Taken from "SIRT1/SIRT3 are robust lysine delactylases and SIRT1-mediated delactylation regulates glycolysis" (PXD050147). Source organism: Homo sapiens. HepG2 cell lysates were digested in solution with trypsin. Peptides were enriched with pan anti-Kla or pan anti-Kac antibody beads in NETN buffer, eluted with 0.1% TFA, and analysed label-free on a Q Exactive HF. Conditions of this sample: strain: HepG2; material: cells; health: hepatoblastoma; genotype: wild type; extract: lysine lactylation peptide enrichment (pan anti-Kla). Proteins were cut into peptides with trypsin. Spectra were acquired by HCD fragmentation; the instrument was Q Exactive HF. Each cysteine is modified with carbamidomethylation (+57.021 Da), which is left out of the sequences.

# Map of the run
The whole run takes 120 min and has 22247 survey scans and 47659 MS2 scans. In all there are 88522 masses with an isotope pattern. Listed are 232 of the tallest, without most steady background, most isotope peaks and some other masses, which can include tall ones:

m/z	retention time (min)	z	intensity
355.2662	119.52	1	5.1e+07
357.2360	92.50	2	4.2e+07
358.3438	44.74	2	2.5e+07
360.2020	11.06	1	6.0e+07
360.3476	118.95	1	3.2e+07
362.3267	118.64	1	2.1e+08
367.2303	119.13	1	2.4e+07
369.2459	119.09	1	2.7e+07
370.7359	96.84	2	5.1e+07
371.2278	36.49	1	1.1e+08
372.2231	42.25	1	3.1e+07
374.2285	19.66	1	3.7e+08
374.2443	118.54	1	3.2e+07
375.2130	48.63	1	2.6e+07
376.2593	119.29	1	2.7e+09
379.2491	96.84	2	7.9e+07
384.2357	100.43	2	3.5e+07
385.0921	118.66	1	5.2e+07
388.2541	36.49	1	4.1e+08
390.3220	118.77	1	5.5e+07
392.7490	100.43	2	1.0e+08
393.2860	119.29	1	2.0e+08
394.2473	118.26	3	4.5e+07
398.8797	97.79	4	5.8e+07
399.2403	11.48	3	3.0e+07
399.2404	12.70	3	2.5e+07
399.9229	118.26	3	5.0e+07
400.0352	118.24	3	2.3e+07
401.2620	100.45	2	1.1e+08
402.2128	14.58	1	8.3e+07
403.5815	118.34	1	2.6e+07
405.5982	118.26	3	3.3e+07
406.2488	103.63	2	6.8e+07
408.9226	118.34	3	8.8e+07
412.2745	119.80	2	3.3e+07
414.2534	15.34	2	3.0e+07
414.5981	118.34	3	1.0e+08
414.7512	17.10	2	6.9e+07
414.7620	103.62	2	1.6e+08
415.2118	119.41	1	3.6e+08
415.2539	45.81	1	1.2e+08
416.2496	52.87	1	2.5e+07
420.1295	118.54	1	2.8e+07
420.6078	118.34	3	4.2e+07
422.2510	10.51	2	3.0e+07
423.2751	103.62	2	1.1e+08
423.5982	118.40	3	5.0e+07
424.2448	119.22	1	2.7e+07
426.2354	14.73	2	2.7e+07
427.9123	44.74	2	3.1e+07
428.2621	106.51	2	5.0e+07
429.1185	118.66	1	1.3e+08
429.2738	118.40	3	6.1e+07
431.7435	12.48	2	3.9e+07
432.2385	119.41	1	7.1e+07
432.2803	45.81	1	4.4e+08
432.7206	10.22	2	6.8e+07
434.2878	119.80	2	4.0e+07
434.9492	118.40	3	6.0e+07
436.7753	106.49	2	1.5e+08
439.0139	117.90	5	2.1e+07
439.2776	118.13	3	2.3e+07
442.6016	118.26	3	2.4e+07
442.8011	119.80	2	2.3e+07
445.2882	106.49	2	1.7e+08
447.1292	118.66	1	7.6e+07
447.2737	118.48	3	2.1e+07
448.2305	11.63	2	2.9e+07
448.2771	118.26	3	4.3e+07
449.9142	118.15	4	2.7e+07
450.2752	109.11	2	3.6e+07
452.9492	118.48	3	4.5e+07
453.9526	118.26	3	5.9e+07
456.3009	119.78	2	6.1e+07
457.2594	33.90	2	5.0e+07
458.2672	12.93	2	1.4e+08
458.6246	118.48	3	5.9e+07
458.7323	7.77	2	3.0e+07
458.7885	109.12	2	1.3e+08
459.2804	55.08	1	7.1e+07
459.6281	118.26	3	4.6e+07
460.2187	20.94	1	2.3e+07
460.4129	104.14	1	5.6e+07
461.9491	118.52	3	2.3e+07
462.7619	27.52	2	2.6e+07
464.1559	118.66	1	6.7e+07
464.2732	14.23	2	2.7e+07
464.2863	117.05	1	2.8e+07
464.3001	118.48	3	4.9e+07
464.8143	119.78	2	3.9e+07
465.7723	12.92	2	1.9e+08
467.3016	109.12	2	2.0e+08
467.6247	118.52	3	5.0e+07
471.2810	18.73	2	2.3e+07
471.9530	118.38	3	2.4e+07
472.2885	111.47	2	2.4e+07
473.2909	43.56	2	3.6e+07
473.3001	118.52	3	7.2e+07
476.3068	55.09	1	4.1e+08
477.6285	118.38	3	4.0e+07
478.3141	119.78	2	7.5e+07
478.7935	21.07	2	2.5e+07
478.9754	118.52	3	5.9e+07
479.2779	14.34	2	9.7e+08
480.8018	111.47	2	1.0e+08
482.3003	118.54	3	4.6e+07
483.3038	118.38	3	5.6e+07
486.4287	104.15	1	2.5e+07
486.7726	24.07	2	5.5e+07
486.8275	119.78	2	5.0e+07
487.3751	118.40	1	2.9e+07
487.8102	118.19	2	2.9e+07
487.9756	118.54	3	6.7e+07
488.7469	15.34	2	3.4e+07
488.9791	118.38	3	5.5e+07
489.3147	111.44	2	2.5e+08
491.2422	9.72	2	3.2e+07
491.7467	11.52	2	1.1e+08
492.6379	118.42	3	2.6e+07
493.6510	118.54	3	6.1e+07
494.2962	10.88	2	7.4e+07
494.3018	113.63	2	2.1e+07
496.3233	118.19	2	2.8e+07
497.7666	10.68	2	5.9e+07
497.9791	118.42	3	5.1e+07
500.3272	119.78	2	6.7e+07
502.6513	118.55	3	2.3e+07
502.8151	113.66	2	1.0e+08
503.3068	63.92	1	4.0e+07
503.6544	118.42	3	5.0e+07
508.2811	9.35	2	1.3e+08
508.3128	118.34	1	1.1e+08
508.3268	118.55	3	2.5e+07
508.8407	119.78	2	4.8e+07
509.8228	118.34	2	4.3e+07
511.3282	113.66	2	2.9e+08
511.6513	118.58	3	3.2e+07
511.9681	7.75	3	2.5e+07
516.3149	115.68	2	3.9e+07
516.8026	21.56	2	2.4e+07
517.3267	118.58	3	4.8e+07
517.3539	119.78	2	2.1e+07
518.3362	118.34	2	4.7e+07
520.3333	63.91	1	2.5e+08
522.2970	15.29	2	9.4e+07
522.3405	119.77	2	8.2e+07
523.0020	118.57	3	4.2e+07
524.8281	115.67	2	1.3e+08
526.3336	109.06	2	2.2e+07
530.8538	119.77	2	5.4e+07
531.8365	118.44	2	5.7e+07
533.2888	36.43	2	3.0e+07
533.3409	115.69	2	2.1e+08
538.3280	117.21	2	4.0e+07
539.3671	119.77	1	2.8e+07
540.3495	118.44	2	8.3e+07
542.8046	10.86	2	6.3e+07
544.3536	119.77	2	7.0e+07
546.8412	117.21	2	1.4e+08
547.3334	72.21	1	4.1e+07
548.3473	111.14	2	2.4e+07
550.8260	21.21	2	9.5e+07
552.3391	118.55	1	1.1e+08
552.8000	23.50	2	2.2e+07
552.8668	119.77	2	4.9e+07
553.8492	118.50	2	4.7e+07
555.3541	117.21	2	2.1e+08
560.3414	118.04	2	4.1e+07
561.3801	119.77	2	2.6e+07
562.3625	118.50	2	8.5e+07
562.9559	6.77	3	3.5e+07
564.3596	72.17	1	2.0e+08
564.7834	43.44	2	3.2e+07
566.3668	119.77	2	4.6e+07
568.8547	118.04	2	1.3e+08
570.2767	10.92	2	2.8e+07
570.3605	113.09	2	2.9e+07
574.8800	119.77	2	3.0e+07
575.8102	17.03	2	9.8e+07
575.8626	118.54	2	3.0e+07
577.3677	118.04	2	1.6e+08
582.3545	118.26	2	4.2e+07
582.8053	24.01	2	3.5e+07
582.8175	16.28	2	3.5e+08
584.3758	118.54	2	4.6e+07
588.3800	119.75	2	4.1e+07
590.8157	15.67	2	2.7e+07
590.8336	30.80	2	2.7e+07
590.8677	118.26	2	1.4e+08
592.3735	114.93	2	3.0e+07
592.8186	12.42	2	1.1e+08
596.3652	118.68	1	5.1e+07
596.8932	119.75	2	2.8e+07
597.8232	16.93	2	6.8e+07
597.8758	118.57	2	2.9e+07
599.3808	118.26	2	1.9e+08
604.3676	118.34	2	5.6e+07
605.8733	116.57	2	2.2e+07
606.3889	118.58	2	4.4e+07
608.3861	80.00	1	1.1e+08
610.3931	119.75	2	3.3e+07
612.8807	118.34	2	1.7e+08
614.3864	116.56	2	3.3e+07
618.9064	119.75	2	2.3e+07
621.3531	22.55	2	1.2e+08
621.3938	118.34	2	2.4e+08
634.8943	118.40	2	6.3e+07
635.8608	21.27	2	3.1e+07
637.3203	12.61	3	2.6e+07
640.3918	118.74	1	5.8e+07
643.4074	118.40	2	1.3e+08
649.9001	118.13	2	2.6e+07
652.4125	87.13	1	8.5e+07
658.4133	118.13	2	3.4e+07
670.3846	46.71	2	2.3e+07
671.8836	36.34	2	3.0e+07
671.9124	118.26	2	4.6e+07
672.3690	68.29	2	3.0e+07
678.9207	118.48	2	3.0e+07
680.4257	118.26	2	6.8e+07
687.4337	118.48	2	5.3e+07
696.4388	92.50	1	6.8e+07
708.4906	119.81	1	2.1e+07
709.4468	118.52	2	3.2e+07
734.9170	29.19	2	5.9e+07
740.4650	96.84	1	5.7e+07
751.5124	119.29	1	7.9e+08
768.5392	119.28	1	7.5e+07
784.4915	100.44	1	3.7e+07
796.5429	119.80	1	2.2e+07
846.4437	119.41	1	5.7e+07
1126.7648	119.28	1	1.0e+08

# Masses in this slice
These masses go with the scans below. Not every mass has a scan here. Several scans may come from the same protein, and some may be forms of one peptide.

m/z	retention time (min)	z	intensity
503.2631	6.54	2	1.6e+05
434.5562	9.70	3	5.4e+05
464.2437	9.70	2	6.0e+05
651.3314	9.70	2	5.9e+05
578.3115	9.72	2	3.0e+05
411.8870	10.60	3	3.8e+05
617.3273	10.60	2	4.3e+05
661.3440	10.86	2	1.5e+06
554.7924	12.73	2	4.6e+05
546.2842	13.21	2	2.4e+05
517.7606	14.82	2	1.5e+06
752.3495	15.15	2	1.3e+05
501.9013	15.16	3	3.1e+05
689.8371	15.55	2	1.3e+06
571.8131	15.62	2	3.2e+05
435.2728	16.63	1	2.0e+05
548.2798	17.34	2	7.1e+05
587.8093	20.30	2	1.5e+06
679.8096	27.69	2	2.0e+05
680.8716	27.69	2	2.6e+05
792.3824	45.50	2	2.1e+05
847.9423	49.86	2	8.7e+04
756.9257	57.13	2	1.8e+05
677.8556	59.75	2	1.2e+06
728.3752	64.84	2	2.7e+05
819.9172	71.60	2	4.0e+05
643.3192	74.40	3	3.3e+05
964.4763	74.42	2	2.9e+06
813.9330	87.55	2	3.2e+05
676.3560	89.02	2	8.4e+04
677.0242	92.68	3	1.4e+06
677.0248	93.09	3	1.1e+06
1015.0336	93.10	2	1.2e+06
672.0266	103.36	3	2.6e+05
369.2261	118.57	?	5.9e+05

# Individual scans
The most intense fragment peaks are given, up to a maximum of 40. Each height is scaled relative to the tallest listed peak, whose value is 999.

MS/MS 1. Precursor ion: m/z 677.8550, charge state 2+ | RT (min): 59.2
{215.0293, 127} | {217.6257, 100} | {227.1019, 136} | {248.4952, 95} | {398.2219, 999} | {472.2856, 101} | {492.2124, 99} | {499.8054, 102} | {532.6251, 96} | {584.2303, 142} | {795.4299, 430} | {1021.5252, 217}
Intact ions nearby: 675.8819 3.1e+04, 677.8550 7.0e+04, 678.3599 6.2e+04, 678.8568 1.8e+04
Candidates, best first:
#1 YGIPEPPEPK[+72.0211]R | low, 40%
Interpreted peaks: y3 at 472.2856, y6 at 795.4299, y6^2 at 398.2219, y8 at 1021.5252, PE internal at 227.1019

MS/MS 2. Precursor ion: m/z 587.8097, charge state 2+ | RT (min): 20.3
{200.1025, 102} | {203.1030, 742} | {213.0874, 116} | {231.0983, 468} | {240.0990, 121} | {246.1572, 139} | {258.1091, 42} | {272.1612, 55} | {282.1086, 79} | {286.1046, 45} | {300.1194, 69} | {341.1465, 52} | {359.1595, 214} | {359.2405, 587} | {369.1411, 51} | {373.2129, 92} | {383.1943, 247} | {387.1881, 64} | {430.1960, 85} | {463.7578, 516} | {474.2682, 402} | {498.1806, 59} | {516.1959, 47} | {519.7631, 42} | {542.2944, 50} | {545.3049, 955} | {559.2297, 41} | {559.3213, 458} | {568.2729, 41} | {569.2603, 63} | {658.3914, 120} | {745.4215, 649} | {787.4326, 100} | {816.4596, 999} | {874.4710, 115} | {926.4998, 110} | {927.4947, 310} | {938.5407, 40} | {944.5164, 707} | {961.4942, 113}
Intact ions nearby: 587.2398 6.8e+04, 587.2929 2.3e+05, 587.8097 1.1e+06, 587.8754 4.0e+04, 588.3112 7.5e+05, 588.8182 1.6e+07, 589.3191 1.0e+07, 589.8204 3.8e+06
Candidates, best first:
#1 TEQAK[+72.0211]ADLAR | high, 90%
Interpreted peaks: y2 at 246.1572, y3 at 359.2405, y4 at 474.2682, y5 at 545.3049, y6 at 745.4215, y6^2 at 373.2129, y7 at 816.4596, y8 at 944.5164, b2 at 231.0983, b3 at 359.1595, b4 at 430.1960, y8-H2O at 926.4998, y8-NH3 at 927.4947, y8-H2O^2 at 463.7578, b2-H2O at 213.0874, b3-H2O at 341.1465, a2 at 203.1030, QA internal at 200.1025, EQ-H2O internal at 240.0990, EQ internal at 258.1091, AK[+72.0211] internal at 272.1612, K[+72.0211]AD internal at 387.1881

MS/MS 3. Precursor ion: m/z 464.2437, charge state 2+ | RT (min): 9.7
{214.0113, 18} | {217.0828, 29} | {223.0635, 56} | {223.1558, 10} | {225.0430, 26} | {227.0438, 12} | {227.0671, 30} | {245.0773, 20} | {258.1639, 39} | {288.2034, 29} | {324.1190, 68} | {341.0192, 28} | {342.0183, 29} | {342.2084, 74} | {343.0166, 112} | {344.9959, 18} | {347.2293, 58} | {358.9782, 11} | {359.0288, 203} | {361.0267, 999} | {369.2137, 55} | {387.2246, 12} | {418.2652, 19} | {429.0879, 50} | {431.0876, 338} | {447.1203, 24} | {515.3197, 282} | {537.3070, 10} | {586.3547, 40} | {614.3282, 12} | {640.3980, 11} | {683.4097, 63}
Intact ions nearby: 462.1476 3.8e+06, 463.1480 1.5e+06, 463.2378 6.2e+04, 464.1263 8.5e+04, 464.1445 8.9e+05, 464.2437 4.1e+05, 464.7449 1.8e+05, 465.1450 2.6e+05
Candidates, best first:
#1 EDPAPAK[+72.0211]K | high, 85%
Interpreted peaks: y2 at 347.2293, y3 at 418.2652, y4 at 515.3197, y4^2 at 258.1639, y5 at 586.3547, y6 at 683.4097, y6^2 at 342.2084, b2 at 245.0773, b2-H2O at 227.0671, b3-H2O at 324.1190, a2 at 217.0828, PAK[+72.0211] internal at 369.2137, PAPAK[+72.0211] internal at 537.3070

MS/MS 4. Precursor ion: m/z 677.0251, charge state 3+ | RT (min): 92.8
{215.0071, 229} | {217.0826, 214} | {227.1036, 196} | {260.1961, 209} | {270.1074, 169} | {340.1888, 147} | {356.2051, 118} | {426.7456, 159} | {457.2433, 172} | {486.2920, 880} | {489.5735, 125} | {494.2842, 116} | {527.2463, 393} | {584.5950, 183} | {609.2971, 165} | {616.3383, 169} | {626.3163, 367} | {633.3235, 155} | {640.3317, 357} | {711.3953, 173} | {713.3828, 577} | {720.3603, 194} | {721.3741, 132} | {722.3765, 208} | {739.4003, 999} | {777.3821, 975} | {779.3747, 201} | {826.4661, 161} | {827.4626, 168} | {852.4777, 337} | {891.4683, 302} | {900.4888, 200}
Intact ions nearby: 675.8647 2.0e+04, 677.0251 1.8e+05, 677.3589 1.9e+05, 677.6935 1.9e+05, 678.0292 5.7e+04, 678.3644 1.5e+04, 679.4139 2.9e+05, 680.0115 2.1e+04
Candidates, best first:
#1 LPDNK[+72.0211]VIASELGSM[+15.9949]PELK | low, 40%
Interpreted peaks: y2 at 260.1961, y4 at 486.2920, y5 at 633.3235, y6 at 720.3603, y7 at 777.3821, b5 at 640.3317, b6 at 739.4003, b7 at 852.4777, b7^2 at 426.7456, y7-CH4SO at 713.3828, y8-CH4SO at 826.4661, b6-NH3 at 722.3765, SE internal at 217.0826, PE internal at 227.1036, PEL internal at 340.1888, PDNK[+72.0211] internal at 527.2463, PDNK[+72.0211]V internal at 626.3163, y8-CH4SO isotope at 827.4626

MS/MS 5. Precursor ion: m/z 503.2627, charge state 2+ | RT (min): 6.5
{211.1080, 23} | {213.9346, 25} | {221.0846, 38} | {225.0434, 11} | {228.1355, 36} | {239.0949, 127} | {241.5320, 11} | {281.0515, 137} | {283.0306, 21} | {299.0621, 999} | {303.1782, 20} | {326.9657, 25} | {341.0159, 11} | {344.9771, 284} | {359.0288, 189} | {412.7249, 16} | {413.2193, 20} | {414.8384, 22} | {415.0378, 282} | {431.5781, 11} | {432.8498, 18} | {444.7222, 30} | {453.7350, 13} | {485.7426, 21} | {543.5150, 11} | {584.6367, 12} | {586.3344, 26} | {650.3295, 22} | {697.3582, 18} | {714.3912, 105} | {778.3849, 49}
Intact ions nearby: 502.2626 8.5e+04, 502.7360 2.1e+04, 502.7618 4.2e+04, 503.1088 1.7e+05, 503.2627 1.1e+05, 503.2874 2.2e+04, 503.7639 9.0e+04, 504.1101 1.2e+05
Candidates, best first:
#1 VQQM[+15.9949]K[+72.0211]QR | low, 40%
Interpreted peaks: y2 at 303.1782, y4 at 650.3295, y5 at 778.3849, y6^2 at 453.7350, b2 at 228.1355, y4-CH4SO at 586.3344, y5-CH4SO at 714.3912, b2-NH3 at 211.1080

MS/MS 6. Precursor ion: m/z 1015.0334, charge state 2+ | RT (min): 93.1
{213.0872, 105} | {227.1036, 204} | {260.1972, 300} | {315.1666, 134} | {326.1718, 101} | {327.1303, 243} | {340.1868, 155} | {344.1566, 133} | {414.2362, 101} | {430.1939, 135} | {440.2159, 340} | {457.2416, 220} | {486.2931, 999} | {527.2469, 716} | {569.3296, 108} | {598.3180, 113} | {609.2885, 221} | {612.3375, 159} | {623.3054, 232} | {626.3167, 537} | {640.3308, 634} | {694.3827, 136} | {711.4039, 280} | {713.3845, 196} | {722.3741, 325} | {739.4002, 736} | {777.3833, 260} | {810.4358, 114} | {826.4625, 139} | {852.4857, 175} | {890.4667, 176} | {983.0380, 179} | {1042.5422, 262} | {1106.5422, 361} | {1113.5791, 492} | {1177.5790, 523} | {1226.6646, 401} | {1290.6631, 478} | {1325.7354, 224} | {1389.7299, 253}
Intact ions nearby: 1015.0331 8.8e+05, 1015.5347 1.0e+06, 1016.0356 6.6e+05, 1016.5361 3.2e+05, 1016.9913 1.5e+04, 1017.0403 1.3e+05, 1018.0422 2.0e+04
Candidates, best first:
#1 LPDNK[+72.0211]VIASELGSM[+15.9949]PELK | high, 90%
Interpreted peaks: y2 at 260.1972, y4 at 486.2931, y7 at 777.3833, y8 at 890.4667, y10 at 1106.5422, y11 at 1177.5790, y12 at 1290.6631, y13 at 1389.7299, b3 at 326.1718, b4 at 440.2159, b5 at 640.3308, b6 at 739.4002, b7 at 852.4857, y5-CH4SO at 569.3296, y7-CH4SO at 713.3845, y8-CH4SO at 826.4625, y10-CH4SO at 1042.5422, y11-CH4SO at 1113.5791, y12-CH4SO at 1226.6646, y13-CH4SO at 1325.7354, b5-NH3 at 623.3054, b6-NH3 at 722.3741, a5 at 612.3375, a6 at 711.4039, prec-CH4SO^2 at 983.0380, PD internal at 213.0872, PE internal at 227.1036, NK[+72.0211] internal at 315.1666, PDN internal at 327.1303, PEL internal at 340.1868, NK[+72.0211]V internal at 414.2362, DNK[+72.0211] internal at 430.1939, PDNK[+72.0211] internal at 527.2469, PDNK[+72.0211]V internal at 626.3167

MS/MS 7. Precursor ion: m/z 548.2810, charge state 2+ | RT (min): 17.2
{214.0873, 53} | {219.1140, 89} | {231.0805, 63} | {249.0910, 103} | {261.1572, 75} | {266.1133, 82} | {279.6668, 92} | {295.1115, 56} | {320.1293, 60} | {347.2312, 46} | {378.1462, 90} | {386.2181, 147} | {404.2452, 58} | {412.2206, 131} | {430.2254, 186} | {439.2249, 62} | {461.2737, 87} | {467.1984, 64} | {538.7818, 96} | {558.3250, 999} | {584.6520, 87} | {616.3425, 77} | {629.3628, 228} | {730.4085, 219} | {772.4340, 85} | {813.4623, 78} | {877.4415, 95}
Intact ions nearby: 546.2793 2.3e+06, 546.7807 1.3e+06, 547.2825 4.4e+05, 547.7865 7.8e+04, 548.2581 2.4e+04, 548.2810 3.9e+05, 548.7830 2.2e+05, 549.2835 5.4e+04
Candidates, best first:
#1 AFM[+15.9949]TAPGGK[+72.0211]K | high, 85%
Interpreted peaks: y2 at 347.2312, y3 at 404.2452, y4 at 461.2737, y5 at 558.3250, y5^2 at 279.6668, y6 at 629.3628, y7 at 730.4085, y8 at 877.4415, y8^2 at 439.2249, b2 at 219.1140, b4 at 467.1984, y8-H2O^2 at 430.2254, M[+15.9949]T-H2O internal at 231.0805, M[+15.9949]T internal at 249.0910, FM[+15.9949] internal at 295.1115, M[+15.9949]TA internal at 320.1293, PGGK[+72.0211] internal at 412.2206

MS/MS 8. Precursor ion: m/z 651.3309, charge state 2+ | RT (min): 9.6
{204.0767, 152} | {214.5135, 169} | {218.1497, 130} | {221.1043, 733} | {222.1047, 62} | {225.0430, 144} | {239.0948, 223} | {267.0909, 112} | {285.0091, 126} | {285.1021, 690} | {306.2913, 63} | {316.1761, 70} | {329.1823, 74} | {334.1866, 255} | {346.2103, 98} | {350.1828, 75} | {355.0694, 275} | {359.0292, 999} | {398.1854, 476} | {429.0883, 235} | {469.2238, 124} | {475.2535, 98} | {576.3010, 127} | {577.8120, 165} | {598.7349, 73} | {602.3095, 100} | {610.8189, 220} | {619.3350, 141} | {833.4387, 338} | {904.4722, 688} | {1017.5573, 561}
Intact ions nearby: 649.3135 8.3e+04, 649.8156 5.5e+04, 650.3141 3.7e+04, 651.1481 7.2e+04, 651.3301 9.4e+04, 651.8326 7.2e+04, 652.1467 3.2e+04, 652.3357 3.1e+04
Candidates, best first:
#1 M[+15.9949]HLAGK[+72.0211]TEQAK | high, 85%
Interpreted peaks: y2 at 218.1497, y3 at 346.2103, y4 at 475.2535, y5 at 576.3010, y7 at 833.4387, y8 at 904.4722, y9 at 1017.5573, y10^2 at 577.8120, b2 at 285.1021, b3 at 398.1854, b4 at 469.2238, y3-NH3 at 329.1823, b2-CH4SO at 221.1043, b2-H2O at 267.0909, b3-CH4SO at 334.1866, prec-CH4SO^2 at 619.3350

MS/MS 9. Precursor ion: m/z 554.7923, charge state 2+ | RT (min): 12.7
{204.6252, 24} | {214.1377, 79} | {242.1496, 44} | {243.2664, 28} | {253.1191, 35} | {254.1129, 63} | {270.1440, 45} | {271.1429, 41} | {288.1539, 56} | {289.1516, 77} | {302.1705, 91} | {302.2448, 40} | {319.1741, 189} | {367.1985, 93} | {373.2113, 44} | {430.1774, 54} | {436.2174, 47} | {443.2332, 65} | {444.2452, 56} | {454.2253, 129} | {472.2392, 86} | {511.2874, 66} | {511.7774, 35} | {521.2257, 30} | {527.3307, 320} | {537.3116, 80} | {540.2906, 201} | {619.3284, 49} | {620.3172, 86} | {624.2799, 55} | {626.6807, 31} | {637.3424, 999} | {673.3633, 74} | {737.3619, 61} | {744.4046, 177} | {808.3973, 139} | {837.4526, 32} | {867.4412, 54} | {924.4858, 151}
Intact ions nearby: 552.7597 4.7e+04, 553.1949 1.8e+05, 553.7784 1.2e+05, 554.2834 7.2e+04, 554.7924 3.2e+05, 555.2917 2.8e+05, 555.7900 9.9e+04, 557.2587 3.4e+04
Candidates, best first:
#1 SPSK[+72.0211]PPGPNR | high, 90%
Interpreted peaks: y4 at 443.2332, y5 at 540.2906, y6 at 637.3424, y6^2 at 319.1741, y7 at 837.4526, y8 at 924.4858, b4 at 472.2392, y6-NH3 at 620.3172, b3-H2O at 254.1129, b4-H2O at 454.2253, a4 at 444.2452, SK[+72.0211]-H2O internal at 270.1440, SK[+72.0211] internal at 288.1539

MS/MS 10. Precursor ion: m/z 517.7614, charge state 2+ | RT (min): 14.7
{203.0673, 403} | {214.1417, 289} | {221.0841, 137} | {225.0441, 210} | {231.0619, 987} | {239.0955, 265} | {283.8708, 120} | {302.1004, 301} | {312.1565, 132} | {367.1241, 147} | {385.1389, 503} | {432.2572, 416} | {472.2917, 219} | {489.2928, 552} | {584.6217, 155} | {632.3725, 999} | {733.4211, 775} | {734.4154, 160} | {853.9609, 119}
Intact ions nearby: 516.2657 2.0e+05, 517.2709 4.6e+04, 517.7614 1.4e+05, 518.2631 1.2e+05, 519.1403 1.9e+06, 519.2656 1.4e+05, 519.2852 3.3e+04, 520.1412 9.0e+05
Candidates, best first:
#1 DDATLSGK[+72.0211]R | moderate, 75%
Interpreted peaks: y3 at 432.2572, y5 at 632.3725, y6 at 733.4211, b2 at 231.0619, b3 at 302.1004, b4-H2O at 385.1389, a2 at 203.0673

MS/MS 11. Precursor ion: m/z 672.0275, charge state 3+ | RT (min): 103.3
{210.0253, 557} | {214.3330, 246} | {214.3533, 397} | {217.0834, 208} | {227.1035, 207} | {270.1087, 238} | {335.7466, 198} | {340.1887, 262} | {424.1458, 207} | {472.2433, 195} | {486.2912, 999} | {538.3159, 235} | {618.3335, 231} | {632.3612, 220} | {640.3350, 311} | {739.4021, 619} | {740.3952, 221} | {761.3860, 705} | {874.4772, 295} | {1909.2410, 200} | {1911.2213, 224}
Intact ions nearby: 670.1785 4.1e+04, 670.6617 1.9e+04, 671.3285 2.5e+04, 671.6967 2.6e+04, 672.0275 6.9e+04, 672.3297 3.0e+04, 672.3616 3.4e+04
Candidates, best first:
#1 LPDNK[+72.0211]VIASELGSMPELK at M+1 | low, 40%
Interpreted peaks: y4 at 486.2912, y7 at 761.3860, y8 at 874.4772, b5 at 640.3350, b6 at 739.4021, b11-NH3^2 at 618.3335, SE internal at 217.0834, PE internal at 227.1035, PEL internal at 340.1887

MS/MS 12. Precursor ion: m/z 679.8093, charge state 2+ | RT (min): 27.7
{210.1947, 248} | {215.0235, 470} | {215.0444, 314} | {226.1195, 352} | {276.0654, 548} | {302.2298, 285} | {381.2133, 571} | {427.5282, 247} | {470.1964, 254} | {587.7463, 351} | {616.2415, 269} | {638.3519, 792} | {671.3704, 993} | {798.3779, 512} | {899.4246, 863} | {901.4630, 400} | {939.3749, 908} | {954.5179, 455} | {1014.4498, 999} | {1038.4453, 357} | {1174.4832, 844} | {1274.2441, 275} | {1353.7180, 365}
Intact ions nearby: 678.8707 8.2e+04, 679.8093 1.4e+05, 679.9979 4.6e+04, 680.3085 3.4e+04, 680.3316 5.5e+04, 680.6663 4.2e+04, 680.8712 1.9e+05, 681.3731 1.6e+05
Candidates, best first:
#1 LACDTCGK[+72.0211]SFK | high, 90%
Interpreted peaks: y3 at 381.2133, y5 at 638.3519, y6 at 798.3779, y7 at 899.4246, y8 at 1014.4498, y9 at 1174.4832, y9^2 at 587.7463, CD internal at 276.0654

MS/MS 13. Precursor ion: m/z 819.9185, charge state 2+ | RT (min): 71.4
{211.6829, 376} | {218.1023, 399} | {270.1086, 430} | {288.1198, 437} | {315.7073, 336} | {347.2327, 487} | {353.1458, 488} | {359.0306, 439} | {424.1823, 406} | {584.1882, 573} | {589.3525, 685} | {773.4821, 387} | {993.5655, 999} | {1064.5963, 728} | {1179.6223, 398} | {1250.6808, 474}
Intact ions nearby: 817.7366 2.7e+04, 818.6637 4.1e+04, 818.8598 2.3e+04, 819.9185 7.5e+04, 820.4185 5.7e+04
Candidates, best first:
#1 ESATADAGYAILEK[+72.0211]K | moderate, 75%
#2 ESATADAGYAILEKK[+72.0211] | very low, 15%
Same sequence; the site is what is uncertain.
Interpreted peaks under the best match: y2 at 347.2327, y4 at 589.3525, y6 at 773.4821, y8 at 993.5655, y9 at 1064.5963, y10 at 1179.6223, y11 at 1250.6808, b3 at 288.1198, b3-H2O at 270.1086

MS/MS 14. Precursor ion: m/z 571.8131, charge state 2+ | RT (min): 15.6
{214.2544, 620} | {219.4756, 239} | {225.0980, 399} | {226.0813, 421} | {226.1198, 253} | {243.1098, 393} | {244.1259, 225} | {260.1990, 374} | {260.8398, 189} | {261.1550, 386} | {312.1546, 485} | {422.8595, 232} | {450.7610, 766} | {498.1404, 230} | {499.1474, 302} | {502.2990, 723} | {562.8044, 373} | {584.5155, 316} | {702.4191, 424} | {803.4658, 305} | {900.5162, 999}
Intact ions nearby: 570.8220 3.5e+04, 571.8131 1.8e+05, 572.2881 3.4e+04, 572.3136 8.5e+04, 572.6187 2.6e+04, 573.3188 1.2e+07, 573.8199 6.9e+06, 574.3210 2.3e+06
Candidates, best first:
#1 QNPTK[+72.0211]GALNK | high, 90%
Interpreted peaks: y2 at 261.1550, y5 at 502.2990, y6 at 702.4191, y7 at 803.4658, y8 at 900.5162, y8^2 at 450.7610, b2 at 243.1098, y2-NH3 at 244.1259, b2-H2O at 225.0980, b2-NH3 at 226.0813, prec-H2O^2 at 562.8044

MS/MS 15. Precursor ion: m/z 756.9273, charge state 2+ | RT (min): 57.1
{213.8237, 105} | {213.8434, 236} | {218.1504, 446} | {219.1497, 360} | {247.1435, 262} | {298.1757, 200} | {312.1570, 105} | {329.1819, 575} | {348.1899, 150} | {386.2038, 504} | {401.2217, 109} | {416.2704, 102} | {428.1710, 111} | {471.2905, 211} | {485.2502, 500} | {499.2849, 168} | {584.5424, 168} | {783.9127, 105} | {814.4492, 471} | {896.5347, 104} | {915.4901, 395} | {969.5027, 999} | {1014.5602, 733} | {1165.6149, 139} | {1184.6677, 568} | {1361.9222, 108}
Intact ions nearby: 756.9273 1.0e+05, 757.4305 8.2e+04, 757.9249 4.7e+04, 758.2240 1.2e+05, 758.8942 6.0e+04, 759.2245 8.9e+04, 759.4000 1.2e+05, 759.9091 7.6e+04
Candidates, best first:
#1 K[+72.0211]QGIVTPIEAQTR | low, 40%
Interpreted peaks: y7 at 814.4492, y8 at 915.4901, y9 at 1014.5602, y11 at 1184.6677, b2 at 329.1819, b3 at 386.2038, b4 at 499.2849, b2-NH3 at 312.1570, a4 at 471.2905, VTP internal at 298.1757

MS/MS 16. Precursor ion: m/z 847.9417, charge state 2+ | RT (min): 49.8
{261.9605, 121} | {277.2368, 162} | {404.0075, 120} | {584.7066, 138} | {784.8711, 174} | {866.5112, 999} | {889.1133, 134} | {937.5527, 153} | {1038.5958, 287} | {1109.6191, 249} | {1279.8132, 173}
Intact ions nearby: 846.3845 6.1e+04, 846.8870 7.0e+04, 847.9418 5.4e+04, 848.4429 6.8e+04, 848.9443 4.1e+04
Candidates, best first:
#1 DPNSATATAPPSPLK[+72.0211]R | very low, 35%
Interpreted peaks: y7 at 866.5112, y8 at 937.5527, y9 at 1038.5958, y10 at 1109.6191

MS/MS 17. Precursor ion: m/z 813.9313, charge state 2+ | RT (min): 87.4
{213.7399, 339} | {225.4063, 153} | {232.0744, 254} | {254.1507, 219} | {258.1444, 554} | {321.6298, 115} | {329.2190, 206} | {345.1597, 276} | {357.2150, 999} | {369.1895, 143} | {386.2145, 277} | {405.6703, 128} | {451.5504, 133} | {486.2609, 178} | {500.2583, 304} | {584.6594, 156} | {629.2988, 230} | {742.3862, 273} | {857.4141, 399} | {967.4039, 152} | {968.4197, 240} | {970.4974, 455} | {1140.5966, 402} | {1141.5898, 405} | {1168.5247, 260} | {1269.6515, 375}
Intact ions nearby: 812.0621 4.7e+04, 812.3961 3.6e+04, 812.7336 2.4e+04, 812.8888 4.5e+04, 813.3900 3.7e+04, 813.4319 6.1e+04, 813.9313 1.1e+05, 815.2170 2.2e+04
Candidates, best first:
#1 K[+72.0211]GVEGLIDIENPNR at M+1 | high, 90%
Interpreted peaks: y3 at 386.2145, y4 at 500.2583, y5 at 629.2988, y6 at 742.3862, y7 at 857.4141, y8 at 970.4974, y10 at 1140.5966, y11 at 1269.6515, b2 at 258.1444, b3 at 357.2150, b4 at 486.2609, y3-NH3 at 369.1895, a3 at 329.2190, y10 isotope at 1141.5898

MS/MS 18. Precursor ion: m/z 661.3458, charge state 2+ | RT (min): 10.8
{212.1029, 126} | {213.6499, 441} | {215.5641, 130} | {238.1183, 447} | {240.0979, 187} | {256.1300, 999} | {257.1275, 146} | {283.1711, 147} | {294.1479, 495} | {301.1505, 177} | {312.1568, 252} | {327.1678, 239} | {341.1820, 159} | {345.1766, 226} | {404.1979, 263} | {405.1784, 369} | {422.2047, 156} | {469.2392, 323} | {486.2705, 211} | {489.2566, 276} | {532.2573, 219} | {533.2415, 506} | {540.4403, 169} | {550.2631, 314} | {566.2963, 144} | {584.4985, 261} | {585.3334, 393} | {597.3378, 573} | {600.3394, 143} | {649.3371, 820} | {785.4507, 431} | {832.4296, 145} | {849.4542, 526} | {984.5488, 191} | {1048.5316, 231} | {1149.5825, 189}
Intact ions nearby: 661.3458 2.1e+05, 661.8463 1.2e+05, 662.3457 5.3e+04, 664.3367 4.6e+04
Candidates, best first:
#1 ATTAQK[+72.0211]VQQM[+15.9949]K | high, 90%
Interpreted peaks: y2 at 294.1479, y3 at 422.2047, y4 at 550.2631, y5 at 649.3371, y6 at 849.4542, y7^2 at 489.2566, y8 at 1048.5316, y9 at 1149.5825, b4 at 345.1766, y3-H2O at 404.1979, y3-NH3 at 405.1784, y4-H2O at 532.2573, y4-NH3 at 533.2415, y5-CH4SO at 585.3334, y6-CH4SO at 785.4507, y6-NH3 at 832.4296, y8-CH4SO at 984.5488, y9-H2O^2 at 566.2963, b3-H2O at 256.1300, b4-H2O at 327.1678, TAQ internal at 301.1505

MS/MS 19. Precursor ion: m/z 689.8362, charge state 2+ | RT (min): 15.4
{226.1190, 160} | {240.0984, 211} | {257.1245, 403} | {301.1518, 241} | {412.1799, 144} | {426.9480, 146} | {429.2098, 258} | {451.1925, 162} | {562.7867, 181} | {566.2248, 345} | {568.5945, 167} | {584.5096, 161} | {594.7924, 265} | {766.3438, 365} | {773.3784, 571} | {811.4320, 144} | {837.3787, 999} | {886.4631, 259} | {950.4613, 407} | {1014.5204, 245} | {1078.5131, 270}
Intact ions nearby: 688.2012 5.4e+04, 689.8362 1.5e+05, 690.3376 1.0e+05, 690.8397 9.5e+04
Candidates, best first:
#1 TAQQIAK[+72.0211]DM[+15.9949]ER | high, 90%
Interpreted peaks: y3 at 451.1925, y4 at 566.2248, y5 at 766.3438, y6 at 837.3787, y7 at 950.4613, y8 at 1078.5131, b3 at 301.1518, b4 at 429.2098, y6-CH4SO at 773.3784, y7-CH4SO at 886.4631, y8-CH4SO at 1014.5204, y9-H2O^2 at 594.7924, b4-NH3 at 412.1799, QQ internal at 257.1245

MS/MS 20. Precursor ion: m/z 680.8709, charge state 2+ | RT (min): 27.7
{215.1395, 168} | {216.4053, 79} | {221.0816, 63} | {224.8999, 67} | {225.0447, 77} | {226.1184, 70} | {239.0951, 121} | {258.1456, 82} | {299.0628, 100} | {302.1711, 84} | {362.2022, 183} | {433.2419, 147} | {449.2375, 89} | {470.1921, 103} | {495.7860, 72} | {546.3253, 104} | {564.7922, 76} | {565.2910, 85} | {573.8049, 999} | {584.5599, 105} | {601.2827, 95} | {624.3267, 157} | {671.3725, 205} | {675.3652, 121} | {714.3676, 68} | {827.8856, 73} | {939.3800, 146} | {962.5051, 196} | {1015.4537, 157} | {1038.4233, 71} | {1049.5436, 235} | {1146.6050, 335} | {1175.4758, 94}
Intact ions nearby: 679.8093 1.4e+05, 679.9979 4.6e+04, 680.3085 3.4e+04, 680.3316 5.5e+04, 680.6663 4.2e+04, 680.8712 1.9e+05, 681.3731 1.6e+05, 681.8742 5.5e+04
Candidates, best first:
#1 ITPSSK[+72.0211]ELASQK | high, 90%
Interpreted peaks: y3 at 362.2022, y4 at 433.2419, y5 at 546.3253, y6 at 675.3652, y8 at 962.5051, y9 at 1049.5436, y10 at 1146.6050, y10^2 at 573.8049, y11^2 at 624.3267, b2 at 215.1395, y2-NH3 at 258.1456, y10-H2O^2 at 564.7922, y10-NH3^2 at 565.2910, PSSK[+72.0211]E internal at 601.2827, PSSK[+72.0211]EL internal at 714.3676

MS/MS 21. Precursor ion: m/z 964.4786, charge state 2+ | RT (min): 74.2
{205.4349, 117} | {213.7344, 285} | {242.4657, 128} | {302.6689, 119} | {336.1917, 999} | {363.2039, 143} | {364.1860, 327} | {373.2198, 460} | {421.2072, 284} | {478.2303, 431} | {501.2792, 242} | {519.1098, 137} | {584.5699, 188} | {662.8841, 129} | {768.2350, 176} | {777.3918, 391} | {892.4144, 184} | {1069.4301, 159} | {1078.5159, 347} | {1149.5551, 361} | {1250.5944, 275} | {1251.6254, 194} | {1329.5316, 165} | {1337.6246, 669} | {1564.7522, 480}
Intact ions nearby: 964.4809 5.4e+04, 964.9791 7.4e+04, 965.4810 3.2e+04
Candidates, best first:
#1 K[+72.0211]YGGISTASVDFEQPTR | high, 90%
Interpreted peaks: y3 at 373.2198, y4 at 501.2792, y6 at 777.3918, y7 at 892.4144, y9 at 1078.5159, y10 at 1149.5551, y11 at 1250.5944, y12 at 1337.6246, y15 at 1564.7522, b2 at 364.1860, b3 at 421.2072, b4 at 478.2303, a2 at 336.1917

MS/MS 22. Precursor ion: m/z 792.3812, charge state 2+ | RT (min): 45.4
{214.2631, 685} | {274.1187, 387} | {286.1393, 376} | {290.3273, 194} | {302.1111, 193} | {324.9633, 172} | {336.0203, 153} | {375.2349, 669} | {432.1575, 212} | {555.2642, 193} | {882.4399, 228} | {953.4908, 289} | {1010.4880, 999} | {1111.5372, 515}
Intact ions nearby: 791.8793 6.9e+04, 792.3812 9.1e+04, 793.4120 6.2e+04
Candidates, best first:
#1 VADWTGATYQDK[+72.0211]R at M+1 | low, 40%
Interpreted peaks: y2 at 375.2349, y8 at 1010.4880, y9 at 1111.5372, b3 at 286.1393, DW-CO internal at 274.1187, DW internal at 302.1111

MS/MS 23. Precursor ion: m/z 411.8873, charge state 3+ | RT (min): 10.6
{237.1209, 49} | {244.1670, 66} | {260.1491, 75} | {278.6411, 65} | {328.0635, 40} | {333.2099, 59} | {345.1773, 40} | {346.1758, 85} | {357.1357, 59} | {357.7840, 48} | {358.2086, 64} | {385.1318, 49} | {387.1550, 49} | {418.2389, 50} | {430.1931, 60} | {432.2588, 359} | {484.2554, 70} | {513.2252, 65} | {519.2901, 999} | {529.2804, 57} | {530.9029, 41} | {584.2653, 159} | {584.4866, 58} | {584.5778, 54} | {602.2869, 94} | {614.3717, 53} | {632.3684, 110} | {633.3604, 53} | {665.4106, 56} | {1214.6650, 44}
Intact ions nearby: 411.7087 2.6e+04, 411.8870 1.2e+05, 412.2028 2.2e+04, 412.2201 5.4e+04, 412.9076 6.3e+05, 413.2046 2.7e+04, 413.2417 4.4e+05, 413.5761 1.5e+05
Candidates, best first:
#1 AKDDATLSGK[+72.0211]R | low, 40%
Interpreted peaks: y3 at 432.2588, y4 at 519.2901, y4^2 at 260.1491, y5 at 632.3684, b4 at 430.1931, b6 at 602.2869, y2-NH3 at 358.2086, y5-H2O at 614.3717, b6-H2O at 584.2653, SGK[+72.0211] internal at 345.1773

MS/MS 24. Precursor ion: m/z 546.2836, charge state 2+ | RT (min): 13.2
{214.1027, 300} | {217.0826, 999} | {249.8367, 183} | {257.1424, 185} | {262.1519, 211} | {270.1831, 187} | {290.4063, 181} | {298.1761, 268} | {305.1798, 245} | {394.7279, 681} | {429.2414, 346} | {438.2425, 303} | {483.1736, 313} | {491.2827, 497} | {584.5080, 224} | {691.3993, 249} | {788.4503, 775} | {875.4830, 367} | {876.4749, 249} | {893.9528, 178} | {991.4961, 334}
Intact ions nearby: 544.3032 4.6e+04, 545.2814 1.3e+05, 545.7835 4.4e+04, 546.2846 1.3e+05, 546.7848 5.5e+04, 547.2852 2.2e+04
Candidates, best first:
#1 TDSPK[+72.0211]SVASK | high, 90%
Interpreted peaks: y3 at 305.1798, y5 at 491.2827, y6 at 691.3993, y7 at 788.4503, y7^2 at 394.7279, y8 at 875.4830, y8^2 at 438.2425, b2 at 217.0826, y8-H2O^2 at 429.2414, PK[+72.0211]-CO internal at 270.1831, PK[+72.0211] internal at 298.1761

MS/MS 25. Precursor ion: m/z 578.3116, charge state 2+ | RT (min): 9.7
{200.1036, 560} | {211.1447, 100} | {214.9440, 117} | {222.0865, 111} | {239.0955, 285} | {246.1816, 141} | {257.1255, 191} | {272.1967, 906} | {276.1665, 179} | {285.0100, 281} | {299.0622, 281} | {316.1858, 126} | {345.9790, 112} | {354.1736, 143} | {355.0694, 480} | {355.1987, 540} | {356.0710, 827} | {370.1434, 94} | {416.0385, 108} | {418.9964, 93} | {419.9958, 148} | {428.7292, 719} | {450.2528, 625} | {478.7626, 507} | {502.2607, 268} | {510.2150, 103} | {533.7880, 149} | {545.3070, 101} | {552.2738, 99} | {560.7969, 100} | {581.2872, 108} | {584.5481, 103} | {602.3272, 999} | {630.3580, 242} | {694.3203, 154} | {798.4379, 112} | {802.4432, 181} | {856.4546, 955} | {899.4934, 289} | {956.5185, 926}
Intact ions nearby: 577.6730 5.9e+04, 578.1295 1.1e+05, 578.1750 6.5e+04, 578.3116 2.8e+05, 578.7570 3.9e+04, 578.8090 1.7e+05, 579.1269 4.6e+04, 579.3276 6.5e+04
Candidates, best first:
#1 AQGPK[+72.0211]GGGNAVK | high, 90%
Interpreted peaks: y2 at 246.1816, y6 at 545.3070, y7 at 602.3272, y8 at 802.4432, y9 at 899.4934, y9^2 at 450.2528, y10 at 956.5185, y10^2 at 478.7626, b2 at 200.1036, b3 at 257.1255, GPK[+72.0211] internal at 355.1987

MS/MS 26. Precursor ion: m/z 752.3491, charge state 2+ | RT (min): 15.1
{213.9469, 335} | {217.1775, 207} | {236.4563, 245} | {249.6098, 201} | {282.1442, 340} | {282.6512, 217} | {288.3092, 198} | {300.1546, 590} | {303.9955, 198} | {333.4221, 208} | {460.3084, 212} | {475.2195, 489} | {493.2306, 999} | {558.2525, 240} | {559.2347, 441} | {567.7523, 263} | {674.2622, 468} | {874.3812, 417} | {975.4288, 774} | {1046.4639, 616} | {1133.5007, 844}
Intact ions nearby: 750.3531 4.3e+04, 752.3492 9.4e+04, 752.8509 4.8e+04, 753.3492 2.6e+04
Candidates, best first:
#1 EGLASATK[+72.0211]DCSHR | high, 90%
Interpreted peaks: y4 at 559.2347, y5 at 674.2622, y6 at 874.3812, y7 at 975.4288, y8 at 1046.4639, y9 at 1133.5007, b3 at 300.1546, y9-H2O^2 at 558.2525, b3-H2O at 282.1442

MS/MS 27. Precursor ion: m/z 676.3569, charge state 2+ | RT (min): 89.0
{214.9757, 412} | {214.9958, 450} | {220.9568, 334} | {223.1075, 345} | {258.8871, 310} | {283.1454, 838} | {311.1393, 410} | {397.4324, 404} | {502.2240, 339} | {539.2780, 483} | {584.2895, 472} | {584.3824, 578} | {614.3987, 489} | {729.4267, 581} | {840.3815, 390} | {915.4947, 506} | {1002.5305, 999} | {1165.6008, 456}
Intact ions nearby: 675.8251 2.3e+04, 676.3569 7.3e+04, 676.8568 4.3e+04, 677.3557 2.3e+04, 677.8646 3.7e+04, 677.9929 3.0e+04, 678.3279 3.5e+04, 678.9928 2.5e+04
Candidates, best first:
#1 SVYSWDIVVQR | very high, 99%
Interpreted peaks: y5 at 614.3987, y6 at 729.4267, y8 at 1002.5305, y9 at 1165.6008

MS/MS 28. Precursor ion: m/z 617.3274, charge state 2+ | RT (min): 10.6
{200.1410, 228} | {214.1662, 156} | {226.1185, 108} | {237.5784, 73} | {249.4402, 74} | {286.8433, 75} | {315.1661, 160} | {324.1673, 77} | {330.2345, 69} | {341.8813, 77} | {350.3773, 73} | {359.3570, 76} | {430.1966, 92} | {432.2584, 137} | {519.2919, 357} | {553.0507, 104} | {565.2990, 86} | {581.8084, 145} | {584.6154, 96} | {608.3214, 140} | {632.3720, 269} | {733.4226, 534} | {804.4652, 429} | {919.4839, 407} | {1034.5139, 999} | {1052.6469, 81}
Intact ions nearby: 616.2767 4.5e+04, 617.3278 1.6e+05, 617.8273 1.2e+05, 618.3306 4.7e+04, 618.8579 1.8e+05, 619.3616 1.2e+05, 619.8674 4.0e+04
Candidates, best first:
#1 AKDDATLSGK[+72.0211]R | high, 85%
Interpreted peaks: y3 at 432.2584, y4 at 519.2919, y5 at 632.3720, y6 at 733.4226, y7 at 804.4652, y8 at 919.4839, y9 at 1034.5139, y10^2 at 581.8084, b2 at 200.1410, b3 at 315.1661, b4 at 430.1966, prec-H2O^2 at 608.3214

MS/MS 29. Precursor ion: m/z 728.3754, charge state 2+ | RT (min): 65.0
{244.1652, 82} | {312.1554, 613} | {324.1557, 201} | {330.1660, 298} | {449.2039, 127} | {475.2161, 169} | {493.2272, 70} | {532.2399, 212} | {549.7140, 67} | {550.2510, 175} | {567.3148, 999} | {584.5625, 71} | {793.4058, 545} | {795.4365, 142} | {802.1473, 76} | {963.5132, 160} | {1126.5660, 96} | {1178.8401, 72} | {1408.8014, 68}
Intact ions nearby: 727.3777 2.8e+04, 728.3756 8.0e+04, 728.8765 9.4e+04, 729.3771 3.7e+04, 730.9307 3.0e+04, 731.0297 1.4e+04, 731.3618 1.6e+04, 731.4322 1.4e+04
Candidates, best first:
#1 EK[+72.0211]YGIPEPPEPK | high, 90%
Interpreted peaks: y2 at 244.1652, y5 at 567.3148, y7 at 793.4058, y9 at 963.5132, y10 at 1126.5660, b2 at 330.1660, b3 at 493.2272, b4 at 550.2510, b2-H2O at 312.1554, b3-H2O at 475.2161, b4-H2O at 532.2399, PEP internal at 324.1557

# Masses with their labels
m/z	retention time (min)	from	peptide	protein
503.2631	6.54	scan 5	VQQM[+15.9949]K[+72.0211]QR (only a guess)	PTPN2, if the peptide is right
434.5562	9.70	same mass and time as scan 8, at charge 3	M[+15.9949]HLAGK[+72.0211]TEQAK	PDAP1
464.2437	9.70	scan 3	EDPAPAK[+72.0211]K	RREB1
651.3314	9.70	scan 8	M[+15.9949]HLAGK[+72.0211]TEQAK	PDAP1
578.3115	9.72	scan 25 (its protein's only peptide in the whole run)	AQGPK[+72.0211]GGGNAVK	PIN4 (rests on one peptide)
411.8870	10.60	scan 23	AKDDATLSGK[+72.0211]R (only a guess)	PDAP1, if the peptide is right
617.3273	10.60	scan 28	AKDDATLSGK[+72.0211]R	PDAP1
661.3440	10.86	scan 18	ATTAQK[+72.0211]VQQM[+15.9949]K	PTPN2
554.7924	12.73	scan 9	SPSK[+72.0211]PPGPNR	RREB1
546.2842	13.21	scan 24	TDSPK[+72.0211]SVASK	RREB1
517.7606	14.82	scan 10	DDATLSGK[+72.0211]R (uncertain)	PDAP1, if the peptide is right
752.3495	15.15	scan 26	EGLASATK[+72.0211]DCSHR	RREB1
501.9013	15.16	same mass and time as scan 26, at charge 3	EGLASATK[+72.0211]DCSHR	RREB1
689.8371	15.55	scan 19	TAQQIAK[+72.0211]DM[+15.9949]ER	RBM10 (or a close relative)
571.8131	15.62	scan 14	QNPTK[+72.0211]GALNK	ZMYM2
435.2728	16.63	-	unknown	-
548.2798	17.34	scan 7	AFM[+15.9949]TAPGGK[+72.0211]K	RREB1
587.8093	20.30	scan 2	TEQAK[+72.0211]ADLAR	PDAP1
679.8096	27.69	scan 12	LACDTCGK[+72.0211]SFK	RREB1
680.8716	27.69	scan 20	ITPSSK[+72.0211]ELASQK	ZMYM2
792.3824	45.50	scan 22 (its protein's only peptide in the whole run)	VADWTGATYQDK[+72.0211]R at M+1 (only a guess)	EIF3D, if the peptide is right (rests on one peptide)
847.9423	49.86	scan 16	DPNSATATAPPSPLK[+72.0211]R (only a guess)	RREB1, if the peptide is right
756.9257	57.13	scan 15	K[+72.0211]QGIVTPIEAQTR (only a guess)	RBM10, if the peptide is right
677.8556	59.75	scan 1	YGIPEPPEPK[+72.0211]R (only a guess)	RBM10 (or a close relative), if the peptide is right
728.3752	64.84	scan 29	EK[+72.0211]YGIPEPPEPK	RBM10 (or a close relative)
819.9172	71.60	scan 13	ESATADAGYAILEK[+72.0211]K (site uncertain)	RBM10
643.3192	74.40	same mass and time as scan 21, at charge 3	K[+72.0211]YGGISTASVDFEQPTR	RBM10
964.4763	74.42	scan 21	K[+72.0211]YGGISTASVDFEQPTR	RBM10
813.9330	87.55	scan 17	K[+72.0211]GVEGLIDIENPNR at M+1	PDAP1
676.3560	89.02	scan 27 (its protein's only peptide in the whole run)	SVYSWDIVVQR	EIF3D (rests on one peptide)
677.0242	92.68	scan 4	LPDNK[+72.0211]VIASELGSM[+15.9949]PELK (only a guess)	LARS1, if the peptide is right
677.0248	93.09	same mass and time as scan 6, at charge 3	LPDNK[+72.0211]VIASELGSM[+15.9949]PELK	LARS1
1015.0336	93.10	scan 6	LPDNK[+72.0211]VIASELGSM[+15.9949]PELK	LARS1
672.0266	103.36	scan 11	LPDNK[+72.0211]VIASELGSMPELK at M+1 (only a guess)	LARS1, if the peptide is right
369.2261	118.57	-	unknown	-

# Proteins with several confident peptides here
- Scans 2, 8, 17 and 28: 4 peptides of 28 kDa heat- and acid-stable phosphoprotein (PDAP1, Q13442). These scans cover residues 75-88, 127-142 and 163-173 of its 181 residues. Scans 10 and 23 may belong here too.
- Scans 3, 7, 9, 12, 24 and 26: 6 peptides of Ras-responsive element-binding protein 1 (RREB1, Q92766). These scans cover residues 42-51, 183-190, 625-634, 1393-1403, 1497-1506 and 1620-1632 of its 1687 residues. Scan 16 may belong here too.
- Scans 13, 19, 21 and 29: 4 peptides of RNA-binding protein 10 (RBM10, P98175). These scans cover residues 647-657, 686-700, 823-834 and 837-853 of its 930 residues. 2 of the peptides could also come from a close relative. Scans 1 and 15 may belong here too.
- Scans 14 and 20: 2 peptides of Zinc finger MYM-type protein 2 (ZMYM2, Q9UBW7). These scans cover residues 99-110 and 413-422 of its 1377 residues.